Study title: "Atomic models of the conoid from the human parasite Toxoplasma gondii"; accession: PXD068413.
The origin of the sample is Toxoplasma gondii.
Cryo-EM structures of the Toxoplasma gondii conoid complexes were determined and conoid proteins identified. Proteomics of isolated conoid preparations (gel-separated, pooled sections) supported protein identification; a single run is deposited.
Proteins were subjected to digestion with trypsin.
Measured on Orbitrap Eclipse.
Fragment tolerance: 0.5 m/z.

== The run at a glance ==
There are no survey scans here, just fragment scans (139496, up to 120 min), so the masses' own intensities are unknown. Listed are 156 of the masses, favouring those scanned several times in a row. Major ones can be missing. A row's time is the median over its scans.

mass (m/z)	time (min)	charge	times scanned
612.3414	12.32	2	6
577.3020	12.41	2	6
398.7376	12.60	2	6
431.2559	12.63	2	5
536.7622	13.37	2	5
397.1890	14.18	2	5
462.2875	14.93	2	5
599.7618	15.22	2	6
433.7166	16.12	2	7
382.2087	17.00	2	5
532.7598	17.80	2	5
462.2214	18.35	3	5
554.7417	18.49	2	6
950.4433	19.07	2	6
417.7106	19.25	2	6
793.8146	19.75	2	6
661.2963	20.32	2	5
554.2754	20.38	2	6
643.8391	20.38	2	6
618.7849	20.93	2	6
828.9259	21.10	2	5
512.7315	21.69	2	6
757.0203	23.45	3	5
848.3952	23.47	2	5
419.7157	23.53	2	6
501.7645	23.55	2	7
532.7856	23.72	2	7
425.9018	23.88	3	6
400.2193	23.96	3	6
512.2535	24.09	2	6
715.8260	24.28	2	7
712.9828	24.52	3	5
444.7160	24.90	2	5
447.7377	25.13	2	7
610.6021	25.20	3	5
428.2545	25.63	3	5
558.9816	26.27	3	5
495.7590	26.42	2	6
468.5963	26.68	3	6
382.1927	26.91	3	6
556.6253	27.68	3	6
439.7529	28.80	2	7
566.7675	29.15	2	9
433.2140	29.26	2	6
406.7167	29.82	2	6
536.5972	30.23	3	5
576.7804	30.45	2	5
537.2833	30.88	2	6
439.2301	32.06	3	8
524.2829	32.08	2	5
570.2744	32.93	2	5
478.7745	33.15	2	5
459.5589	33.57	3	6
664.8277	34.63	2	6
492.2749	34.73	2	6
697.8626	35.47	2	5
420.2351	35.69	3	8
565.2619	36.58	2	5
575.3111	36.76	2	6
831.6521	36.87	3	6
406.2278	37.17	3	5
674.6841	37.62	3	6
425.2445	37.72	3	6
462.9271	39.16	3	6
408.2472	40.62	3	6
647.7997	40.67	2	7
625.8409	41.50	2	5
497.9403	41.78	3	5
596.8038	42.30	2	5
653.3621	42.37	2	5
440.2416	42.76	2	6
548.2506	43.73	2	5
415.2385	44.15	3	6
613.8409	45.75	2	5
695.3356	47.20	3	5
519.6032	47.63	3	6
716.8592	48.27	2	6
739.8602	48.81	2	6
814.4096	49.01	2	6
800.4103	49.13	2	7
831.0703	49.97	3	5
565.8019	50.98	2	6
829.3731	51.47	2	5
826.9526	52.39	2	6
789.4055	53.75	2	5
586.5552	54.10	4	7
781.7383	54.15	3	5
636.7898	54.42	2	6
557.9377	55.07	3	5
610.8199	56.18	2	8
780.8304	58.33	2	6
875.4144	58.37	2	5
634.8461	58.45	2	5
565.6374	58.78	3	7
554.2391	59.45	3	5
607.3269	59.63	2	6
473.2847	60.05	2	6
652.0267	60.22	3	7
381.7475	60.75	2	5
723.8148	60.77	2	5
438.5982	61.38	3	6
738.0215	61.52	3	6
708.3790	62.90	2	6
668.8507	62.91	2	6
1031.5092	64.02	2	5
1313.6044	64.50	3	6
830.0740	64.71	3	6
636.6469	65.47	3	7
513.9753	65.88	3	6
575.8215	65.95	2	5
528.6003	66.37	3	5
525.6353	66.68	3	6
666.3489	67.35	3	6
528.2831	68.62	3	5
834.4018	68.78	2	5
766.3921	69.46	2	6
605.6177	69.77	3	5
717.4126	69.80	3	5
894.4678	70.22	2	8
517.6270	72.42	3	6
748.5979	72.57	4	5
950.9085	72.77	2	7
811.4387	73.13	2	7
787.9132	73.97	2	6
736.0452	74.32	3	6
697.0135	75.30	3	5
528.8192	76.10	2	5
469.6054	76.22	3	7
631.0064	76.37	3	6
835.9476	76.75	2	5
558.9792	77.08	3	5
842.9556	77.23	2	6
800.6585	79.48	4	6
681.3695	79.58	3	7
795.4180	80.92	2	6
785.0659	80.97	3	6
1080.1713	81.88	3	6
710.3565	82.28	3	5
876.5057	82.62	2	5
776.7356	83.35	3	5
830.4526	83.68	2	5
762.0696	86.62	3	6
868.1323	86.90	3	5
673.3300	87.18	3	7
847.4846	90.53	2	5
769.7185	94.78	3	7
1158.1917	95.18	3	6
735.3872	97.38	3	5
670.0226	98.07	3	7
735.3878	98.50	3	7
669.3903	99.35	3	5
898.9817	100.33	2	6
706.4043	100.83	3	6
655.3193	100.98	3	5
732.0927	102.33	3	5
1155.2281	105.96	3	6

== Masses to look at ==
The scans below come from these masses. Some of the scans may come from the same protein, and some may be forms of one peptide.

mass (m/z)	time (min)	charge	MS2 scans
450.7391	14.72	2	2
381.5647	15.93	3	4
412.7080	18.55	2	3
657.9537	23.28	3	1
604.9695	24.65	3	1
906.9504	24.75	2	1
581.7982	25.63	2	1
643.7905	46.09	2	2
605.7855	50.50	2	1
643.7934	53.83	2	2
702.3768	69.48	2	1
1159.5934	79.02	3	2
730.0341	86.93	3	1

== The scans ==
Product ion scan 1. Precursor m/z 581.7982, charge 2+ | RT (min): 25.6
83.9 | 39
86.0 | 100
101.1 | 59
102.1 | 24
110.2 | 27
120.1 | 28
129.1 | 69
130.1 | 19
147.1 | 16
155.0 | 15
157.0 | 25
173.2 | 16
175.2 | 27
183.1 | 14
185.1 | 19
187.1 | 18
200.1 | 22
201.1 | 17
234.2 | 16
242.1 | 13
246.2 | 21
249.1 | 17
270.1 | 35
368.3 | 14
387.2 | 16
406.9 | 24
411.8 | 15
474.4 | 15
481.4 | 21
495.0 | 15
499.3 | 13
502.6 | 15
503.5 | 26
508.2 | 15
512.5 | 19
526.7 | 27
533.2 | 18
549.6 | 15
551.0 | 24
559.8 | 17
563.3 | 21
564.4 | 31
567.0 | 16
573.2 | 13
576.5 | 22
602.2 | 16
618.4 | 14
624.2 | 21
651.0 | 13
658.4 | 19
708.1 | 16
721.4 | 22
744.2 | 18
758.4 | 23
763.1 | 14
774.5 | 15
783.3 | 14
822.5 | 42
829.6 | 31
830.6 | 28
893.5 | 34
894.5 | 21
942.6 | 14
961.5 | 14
Proposed peptide: GVIATNVM(ox)DAR
Conf.: secure
Marked peaks: 175.2 [y1]; 246.2 [y2]; 508.2 [y4]; 721.4 [y6]; 822.5 [y7]; 411.8 [y7^2+]; 893.5 [y8]; 157.0 [b2]; 270.1 [b3]; 129.1 [a2]; 573.2 [parent-18^2+]; 86.0 [imm L/I]; 894.5 [y8 13C]

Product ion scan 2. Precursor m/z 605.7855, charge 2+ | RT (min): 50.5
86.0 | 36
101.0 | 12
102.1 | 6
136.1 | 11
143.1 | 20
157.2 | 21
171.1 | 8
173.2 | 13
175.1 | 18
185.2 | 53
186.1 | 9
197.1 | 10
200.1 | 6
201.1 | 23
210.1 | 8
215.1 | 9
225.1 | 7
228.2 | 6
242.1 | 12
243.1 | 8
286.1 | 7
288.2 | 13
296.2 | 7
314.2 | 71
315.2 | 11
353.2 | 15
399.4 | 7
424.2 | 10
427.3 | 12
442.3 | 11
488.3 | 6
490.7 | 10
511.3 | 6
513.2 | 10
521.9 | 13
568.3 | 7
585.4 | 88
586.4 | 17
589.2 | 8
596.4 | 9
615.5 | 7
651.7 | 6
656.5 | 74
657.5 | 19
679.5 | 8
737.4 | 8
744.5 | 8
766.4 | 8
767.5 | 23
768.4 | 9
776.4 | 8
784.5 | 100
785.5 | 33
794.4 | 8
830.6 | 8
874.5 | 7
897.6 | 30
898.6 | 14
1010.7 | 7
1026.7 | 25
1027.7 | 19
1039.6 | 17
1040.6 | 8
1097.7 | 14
Proposed peptide: unidentified

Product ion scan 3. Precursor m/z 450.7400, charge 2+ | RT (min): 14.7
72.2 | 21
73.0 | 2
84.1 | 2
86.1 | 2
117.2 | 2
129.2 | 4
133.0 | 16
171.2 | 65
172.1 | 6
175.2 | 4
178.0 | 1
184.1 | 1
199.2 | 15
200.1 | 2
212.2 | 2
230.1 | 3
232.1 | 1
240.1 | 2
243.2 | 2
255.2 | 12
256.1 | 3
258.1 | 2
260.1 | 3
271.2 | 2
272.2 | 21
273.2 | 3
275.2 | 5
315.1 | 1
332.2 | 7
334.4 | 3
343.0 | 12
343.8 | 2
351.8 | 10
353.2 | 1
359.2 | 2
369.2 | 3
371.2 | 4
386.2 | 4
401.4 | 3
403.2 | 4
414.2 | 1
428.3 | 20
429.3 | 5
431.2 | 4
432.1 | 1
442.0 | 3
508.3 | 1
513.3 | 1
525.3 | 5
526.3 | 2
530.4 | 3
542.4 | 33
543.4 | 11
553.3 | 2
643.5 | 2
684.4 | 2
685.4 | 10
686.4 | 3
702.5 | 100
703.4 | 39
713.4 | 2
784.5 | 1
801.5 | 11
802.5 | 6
Proposed peptide: VVC(cam)NGVPR
Conf.: secure
Marked peaks: 175.2 [y1]; 272.2 [y2]; 371.2 [y3]; 428.3 [y4]; 542.4 [y5]; 702.5 [y6]; 351.8 [y6^2+]; 801.5 [y7]; 401.4 [y7^2+]; 199.2 [b2]; 530.4 [b5]; 255.2 [y2-17]; 525.3 [y5-17]; 685.4 [y6-17]; 171.2 [a2]; 429.3 [y4 13C]; 526.3 [y5-17 13C]; 543.4 [y5 13C]; 686.4 [y6-17 13C]; 703.4 [y6 13C]; 802.5 [y7 13C]

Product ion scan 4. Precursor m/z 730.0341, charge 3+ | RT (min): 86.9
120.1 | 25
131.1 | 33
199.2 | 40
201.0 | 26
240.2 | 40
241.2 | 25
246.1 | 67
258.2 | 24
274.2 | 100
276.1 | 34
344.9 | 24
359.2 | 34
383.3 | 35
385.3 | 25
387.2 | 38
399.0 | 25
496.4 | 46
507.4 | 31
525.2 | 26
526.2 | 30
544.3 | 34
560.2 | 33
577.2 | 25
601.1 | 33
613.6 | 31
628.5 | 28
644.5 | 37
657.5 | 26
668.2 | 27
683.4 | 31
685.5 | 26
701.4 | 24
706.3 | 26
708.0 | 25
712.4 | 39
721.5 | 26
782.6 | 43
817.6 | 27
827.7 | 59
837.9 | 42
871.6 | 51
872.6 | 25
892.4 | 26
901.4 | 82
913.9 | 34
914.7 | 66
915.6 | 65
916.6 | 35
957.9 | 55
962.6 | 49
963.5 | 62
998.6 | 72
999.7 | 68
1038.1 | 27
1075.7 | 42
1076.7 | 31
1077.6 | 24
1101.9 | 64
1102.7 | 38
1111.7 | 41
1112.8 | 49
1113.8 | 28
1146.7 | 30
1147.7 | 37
Proposed peptide: IC(cam)IFQDADLLSESAQHALR at M+1
Conf.: probable
Marked peaks: 496.4 [y4]; 998.6 [y9]; 1111.7 [y10]; 706.3 [y13^2+]; 827.7 [y15^2+]; 901.4 [y16^2+]; 601.1 [y16^3+]; 957.9 [y17^2+]; 274.2 [b2]; 387.2 [b3]; 963.5 [b8]; 246.1 [a2]; 359.2 [y3 or a3]; 782.6 [b14^2+ or y7]; 120.1 [imm F]

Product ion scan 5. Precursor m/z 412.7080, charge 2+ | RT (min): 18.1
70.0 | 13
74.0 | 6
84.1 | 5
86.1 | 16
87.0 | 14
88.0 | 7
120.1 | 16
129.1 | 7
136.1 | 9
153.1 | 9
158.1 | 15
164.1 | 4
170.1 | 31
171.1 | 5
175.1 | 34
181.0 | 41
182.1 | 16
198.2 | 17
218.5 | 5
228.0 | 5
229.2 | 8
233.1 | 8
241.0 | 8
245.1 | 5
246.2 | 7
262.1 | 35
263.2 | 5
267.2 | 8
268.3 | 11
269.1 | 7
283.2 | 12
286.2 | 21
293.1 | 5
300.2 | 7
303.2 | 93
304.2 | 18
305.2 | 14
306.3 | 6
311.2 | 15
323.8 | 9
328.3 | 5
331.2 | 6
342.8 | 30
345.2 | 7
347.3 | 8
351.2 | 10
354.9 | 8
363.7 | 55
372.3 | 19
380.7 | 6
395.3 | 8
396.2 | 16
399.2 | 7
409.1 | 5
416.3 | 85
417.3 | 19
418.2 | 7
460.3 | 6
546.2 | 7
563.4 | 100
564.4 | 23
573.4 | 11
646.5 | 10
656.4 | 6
Proposed peptide: NM(ox)FIGAR
Conf.: secure
Marked peaks: 175.1 [y1]; 246.2 [y2]; 303.2 [y3]; 416.3 [y4]; 563.4 [y5]; 262.1 [b2]; 409.1 [b3]; 158.1 [y1-17]; 229.2 [y2-17]; 286.2 [y3-17]; 399.2 [y4-17]; 245.1 [b2-17]; 86.1 [imm L/I]; 120.1 [imm F]; 417.3 [y4 13C]; 564.4 [y5 13C]

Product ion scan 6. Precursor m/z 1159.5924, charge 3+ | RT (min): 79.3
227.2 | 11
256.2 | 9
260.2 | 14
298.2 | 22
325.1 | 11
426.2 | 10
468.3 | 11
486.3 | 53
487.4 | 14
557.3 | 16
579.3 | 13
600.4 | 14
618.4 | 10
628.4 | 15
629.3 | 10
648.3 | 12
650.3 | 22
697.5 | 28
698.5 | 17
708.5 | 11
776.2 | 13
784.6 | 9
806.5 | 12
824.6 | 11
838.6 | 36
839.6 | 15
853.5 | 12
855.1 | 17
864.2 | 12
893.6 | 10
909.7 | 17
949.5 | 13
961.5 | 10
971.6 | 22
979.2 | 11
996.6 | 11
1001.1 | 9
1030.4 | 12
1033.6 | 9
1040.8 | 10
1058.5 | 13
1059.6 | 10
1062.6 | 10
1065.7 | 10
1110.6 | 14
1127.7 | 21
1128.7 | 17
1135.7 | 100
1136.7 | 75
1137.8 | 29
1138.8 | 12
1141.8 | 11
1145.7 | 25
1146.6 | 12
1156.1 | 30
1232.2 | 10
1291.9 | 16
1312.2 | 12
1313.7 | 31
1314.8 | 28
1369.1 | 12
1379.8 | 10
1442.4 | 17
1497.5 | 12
Proposed peptide: HSPVASSSAFSSPAPSASALTSASGVPEAPLAAPELK
Conf.: secure
Marked peaks: 260.2 [y2]; 486.3 [y4]; 557.3 [y5]; 628.4 [y6]; 838.6 [y8]; 909.7 [y9]; 1135.7 [y11]; 1291.9 [y13]; 579.3 [b6]; 824.6 [b9]; 971.6 [b10]; 1058.5 [b11]; 1145.7 [b12]; 1313.7 [b14]; 864.2 [b19^2+]; 1369.1 [b30^2+]; 806.5 [b9-18]; 1127.7 [b12-18]; 855.1 [b19-18^2+]; 487.4 [y4 13C]; 839.6 [y8 13C]; 1059.6 [b11 13C]; 1128.7 [b12-18 13C]; 1136.7 [y11 13C]; 1146.6 [b12 13C]; 1314.8 [b14 13C]

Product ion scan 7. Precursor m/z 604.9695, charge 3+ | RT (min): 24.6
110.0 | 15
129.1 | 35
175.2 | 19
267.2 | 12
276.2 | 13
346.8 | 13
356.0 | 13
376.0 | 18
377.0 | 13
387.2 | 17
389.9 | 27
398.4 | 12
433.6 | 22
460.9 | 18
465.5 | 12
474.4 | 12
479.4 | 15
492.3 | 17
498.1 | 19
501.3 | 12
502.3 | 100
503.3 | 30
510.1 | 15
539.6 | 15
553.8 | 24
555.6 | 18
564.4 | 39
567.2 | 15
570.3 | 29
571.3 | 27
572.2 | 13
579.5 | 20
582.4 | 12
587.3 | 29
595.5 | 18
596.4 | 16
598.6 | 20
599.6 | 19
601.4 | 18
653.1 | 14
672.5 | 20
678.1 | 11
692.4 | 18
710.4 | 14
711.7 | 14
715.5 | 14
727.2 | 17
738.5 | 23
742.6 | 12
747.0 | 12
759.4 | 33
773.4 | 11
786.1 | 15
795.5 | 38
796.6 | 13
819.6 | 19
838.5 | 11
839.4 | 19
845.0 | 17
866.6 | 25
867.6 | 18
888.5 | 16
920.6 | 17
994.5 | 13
Proposed peptide: NRLEGPAGAQM(ox)AVPEEK
Conf.: secure
Marked peaks: 276.2 [y2]; 502.3 [y4]; 601.4 [y5]; 672.5 [y6]; 819.6 [y7]; 474.4 [y8^2+]; 510.1 [y9^2+]; 715.5 [y14^2+]; 738.5 [b7]; 795.5 [b8]; 398.4 [b8^2+]; 866.6 [b9]; 994.5 [b10]; 498.1 [b10^2+]; 129.1 [y1-18]; 387.2 [y3-18]; 710.4 [a7]; 503.3 [y4 13C]; 796.6 [b8 13C]

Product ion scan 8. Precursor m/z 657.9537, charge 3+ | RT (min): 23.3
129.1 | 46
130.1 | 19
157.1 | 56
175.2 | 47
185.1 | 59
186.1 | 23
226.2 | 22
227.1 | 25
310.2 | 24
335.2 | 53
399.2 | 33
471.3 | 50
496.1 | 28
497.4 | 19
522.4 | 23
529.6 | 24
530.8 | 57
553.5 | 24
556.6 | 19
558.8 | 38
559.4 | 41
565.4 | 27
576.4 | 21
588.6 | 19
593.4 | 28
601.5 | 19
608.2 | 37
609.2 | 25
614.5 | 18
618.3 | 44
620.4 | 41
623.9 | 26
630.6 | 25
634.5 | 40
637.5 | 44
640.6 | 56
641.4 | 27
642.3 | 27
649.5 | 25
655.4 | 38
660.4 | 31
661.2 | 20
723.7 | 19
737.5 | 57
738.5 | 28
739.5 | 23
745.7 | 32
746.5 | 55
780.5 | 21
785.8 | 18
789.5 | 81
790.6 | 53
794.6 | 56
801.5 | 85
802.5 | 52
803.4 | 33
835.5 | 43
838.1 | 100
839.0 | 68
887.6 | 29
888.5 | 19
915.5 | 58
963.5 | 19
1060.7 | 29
Proposed peptide: ALLPSGGSGDHDEQASDC(cam)R
Conf.: secure
Marked peaks: 175.2 [y1]; 335.2 [y2]; 608.2 [y5]; 559.4 [y9^2+]; 745.7 [y14^2+]; 789.5 [y15^2+]; 838.1 [y16^2+]; 634.5 [y18^3+]; 185.1 [b2]; 780.5 [y15-18^2+]; 157.1 [a2 or y1-18]

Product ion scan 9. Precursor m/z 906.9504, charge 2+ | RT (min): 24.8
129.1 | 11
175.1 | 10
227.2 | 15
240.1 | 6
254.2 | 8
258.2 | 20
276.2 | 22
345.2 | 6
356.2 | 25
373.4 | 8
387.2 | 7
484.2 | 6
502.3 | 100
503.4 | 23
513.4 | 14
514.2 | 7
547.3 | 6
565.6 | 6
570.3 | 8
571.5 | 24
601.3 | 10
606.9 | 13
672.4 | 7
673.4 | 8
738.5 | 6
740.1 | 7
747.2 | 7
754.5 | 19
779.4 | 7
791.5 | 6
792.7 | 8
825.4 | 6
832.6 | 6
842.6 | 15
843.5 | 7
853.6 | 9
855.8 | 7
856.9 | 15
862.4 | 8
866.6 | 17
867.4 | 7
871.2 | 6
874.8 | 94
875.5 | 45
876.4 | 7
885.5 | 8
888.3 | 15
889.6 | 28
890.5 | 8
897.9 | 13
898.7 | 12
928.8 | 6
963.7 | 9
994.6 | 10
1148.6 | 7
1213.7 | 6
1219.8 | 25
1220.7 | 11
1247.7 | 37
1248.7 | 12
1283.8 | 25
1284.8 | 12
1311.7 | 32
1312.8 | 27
The same neutral mass as scan 7, at another charge and at about the same time. Recurring here: scan 7's b7, b9, b10, y2, y4, y5 and y6.
Proposed peptide: NRLEGPAGAQM(ox)AVPEEK
Conf.: secure
Marked peaks: 276.2 [y2]; 502.3 [y4]; 601.3 [y5]; 672.4 [y6]; 513.4 [b4]; 570.3 [b5]; 738.5 [b7]; 866.6 [b9]; 994.6 [b10]; 571.5 [b11^2+]; 606.9 [b12^2+]; 1311.7 [b13]; 129.1 [y1-18]; 258.2 [y2-18]; 387.2 [y3-18]; 254.2 [b2-17]; 356.2 [a3]; 897.9 [parent-18^2+]; 503.4 [y4 13C]; 867.4 [b9 13C]; 1312.8 [b13 13C]

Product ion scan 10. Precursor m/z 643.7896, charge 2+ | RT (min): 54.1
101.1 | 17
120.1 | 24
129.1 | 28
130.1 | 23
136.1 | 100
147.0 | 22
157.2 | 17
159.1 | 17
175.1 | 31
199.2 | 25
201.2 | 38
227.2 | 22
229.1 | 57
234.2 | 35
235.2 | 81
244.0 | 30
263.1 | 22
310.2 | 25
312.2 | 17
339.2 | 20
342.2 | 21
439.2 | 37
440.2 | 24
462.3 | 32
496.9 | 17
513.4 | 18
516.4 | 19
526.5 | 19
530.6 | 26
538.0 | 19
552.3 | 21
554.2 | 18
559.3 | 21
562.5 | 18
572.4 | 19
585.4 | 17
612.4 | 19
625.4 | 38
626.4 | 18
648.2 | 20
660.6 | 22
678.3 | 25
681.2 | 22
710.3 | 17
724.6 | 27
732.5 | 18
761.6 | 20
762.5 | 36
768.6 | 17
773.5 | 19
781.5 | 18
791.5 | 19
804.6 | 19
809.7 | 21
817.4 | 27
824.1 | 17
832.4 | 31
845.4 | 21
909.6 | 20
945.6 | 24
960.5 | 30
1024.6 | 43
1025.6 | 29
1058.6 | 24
Proposed peptide: VYDM(ox)NWDISK
Conf.: secure
Marked peaks: 147.0 [y1]; 234.2 [y2]; 462.3 [y4]; 762.5 [y6]; 909.6 [y7]; 1024.6 [y8]; 263.1 [b2]; 129.1 [y1-18]; 235.2 [a2]; 136.1 [imm Y]; 159.1 [imm W]; 1025.6 [y8 13C]

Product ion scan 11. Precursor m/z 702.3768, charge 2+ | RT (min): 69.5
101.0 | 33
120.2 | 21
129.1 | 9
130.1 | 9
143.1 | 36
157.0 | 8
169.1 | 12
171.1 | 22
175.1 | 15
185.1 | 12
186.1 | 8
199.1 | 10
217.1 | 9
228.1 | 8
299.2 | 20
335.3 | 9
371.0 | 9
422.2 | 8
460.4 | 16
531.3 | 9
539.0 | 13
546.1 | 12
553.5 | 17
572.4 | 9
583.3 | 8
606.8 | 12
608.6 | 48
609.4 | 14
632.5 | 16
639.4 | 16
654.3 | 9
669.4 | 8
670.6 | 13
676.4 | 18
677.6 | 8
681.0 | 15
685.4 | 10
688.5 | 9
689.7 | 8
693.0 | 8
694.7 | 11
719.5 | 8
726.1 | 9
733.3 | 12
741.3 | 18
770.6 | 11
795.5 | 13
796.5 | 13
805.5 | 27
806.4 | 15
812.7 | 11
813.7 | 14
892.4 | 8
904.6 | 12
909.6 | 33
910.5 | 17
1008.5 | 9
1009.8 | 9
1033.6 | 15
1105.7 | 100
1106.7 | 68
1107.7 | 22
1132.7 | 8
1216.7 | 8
Proposed peptide: AVQPVNYTGWLR
Conf.: secure
Marked peaks: 175.1 [y1]; 531.3 [y4]; 795.5 [y6]; 909.6 [y7]; 1008.5 [y8]; 1105.7 [y9]; 553.5 [y9^2+]; 171.1 [b2]; 299.2 [b3]; 157.0 [y1-18]; 892.4 [y7-17]; 608.6 [y10-18^2+]; 143.1 [a2]; 910.5 [y7 13C]; 1106.7 [y9 13C]

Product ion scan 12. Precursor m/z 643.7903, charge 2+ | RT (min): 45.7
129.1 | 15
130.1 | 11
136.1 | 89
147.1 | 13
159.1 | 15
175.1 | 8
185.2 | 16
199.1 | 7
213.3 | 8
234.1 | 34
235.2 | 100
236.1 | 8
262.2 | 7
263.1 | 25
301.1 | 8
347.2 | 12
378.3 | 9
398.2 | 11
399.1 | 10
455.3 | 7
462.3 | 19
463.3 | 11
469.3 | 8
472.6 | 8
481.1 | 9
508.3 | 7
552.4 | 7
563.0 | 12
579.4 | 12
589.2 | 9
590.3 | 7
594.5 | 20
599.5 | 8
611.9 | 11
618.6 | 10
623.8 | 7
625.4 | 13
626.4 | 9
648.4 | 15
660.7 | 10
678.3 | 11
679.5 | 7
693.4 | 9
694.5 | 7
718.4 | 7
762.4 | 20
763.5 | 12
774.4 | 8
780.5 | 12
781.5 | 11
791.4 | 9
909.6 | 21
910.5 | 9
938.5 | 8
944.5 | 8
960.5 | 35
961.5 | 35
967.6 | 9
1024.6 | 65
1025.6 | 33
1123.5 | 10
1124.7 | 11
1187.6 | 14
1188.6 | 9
Same precursor as scan 10, but 8 min earlier. Shared peaks include that scan's b2, y1, y2, y4, y6, y7 and y8.
Proposed peptide: VYDM(ox)NWDISK
Conf.: secure
Marked peaks: 147.1 [y1]; 234.1 [y2]; 347.2 [y3]; 462.3 [y4]; 648.4 [y5]; 762.4 [y6]; 909.6 [y7]; 455.3 [y7^2+]; 1024.6 [y8]; 1187.6 [y9]; 594.5 [y9^2+]; 263.1 [b2]; 378.3 [b3]; 129.1 [y1-18]; 1123.5 [b9-17]; 235.2 [a2]; 136.1 [imm Y]; 159.1 [imm W]; 763.5 [y6 13C]; 910.5 [y7 13C]; 1025.6 [y8 13C]; 1188.6 [y9 13C]

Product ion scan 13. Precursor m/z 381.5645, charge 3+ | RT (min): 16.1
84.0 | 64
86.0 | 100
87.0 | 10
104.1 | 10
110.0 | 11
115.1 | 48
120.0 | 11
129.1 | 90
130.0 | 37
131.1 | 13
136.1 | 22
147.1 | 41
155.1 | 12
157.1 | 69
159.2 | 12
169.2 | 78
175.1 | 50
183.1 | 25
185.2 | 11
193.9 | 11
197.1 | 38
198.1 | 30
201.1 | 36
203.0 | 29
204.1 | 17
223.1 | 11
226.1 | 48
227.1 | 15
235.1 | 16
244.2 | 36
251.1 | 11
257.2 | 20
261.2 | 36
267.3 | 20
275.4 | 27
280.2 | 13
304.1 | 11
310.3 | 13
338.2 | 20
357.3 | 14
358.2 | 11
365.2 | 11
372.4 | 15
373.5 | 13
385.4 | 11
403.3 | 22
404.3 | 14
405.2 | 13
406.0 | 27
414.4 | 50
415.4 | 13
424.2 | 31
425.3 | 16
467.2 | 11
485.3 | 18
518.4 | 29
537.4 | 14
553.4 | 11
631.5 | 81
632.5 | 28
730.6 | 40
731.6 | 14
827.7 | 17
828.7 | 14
Proposed peptide: SDLPVIDKKK
Conf.: probable
Marked peaks: 147.1 [y1]; 275.4 [y2]; 403.3 [y3]; 518.4 [y4]; 631.5 [y5]; 730.6 [y6]; 244.2 [y6^3+]; 827.7 [y7]; 414.4 [y7^2+]; 203.0 [b2]; 129.1 [y1-18]; 185.2 [b2-18]; 175.1 [a2]; 385.4 [y3-18 or a4]; 86.0 [imm L/I]; 632.5 [y5 13C]; 731.6 [y6 13C]

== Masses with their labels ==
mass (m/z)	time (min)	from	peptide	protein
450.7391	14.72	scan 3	VVC(cam)NGVPR	Membrane protein (A0A125YNN9)
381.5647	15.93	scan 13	SDLPVIDKKK	Autophagy-related protein (A0A125YKY6)
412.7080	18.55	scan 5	NM(ox)FIGAR	Membrane protein (A0A125YNN9)
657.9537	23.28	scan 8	ALLPSGGSGDHDEQASDC(cam)R	CRT
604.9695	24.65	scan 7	NRLEGPAGAQM(ox)AVPEEK	Pyridine nucleotide-disulfide oxidoreductase domain-containing protein (S8F4E0)
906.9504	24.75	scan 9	NRLEGPAGAQM(ox)AVPEEK	Pyridine nucleotide-disulfide oxidoreductase domain-containing protein (S8F4E0)
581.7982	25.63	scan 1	GVIATNVM(ox)DAR	Pyridine nucleotide-disulfide oxidoreductase domain-containing protein (S8F4E0)
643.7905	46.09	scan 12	VYDM(ox)NWDISK	Membrane protein (A0A125YNN9)
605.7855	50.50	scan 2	unassigned	-
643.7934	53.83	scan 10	VYDM(ox)NWDISK	Membrane protein (A0A125YNN9)
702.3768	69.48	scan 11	AVQPVNYTGWLR	Pyridine nucleotide-disulfide oxidoreductase domain-containing protein (S8F4E0)
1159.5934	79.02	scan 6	HSPVASSSAFSSPAPSASALTSASGVPEAPLAAPELK	CRT
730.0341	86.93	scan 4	IC(cam)IFQDADLLSESAQHALR at M+1	Replication factor C subunit 5, putative (A0A125YX48)

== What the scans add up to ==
- Scans 1, 7, 9 and 11: 3 peptides of Pyridine nucleotide-disulfide oxidoreductase domain-containing protein (TGME49_261030, S8F4E0). These scans cover residues 553-569, 694-704 and 808-819 of its 859 residues.
- Scans 3, 5, 10 and 12: 3 peptides of Membrane protein (TGME49_242840, A0A125YNN9). These scans cover residues 18-24 and 33-50 of its 119 residues.
- Scans 6 and 8: 2 peptides of Chloroquine resistance transporter (CRT, A0A059XKS9). These scans cover residues 133-169 and 257-275 of its 890 residues.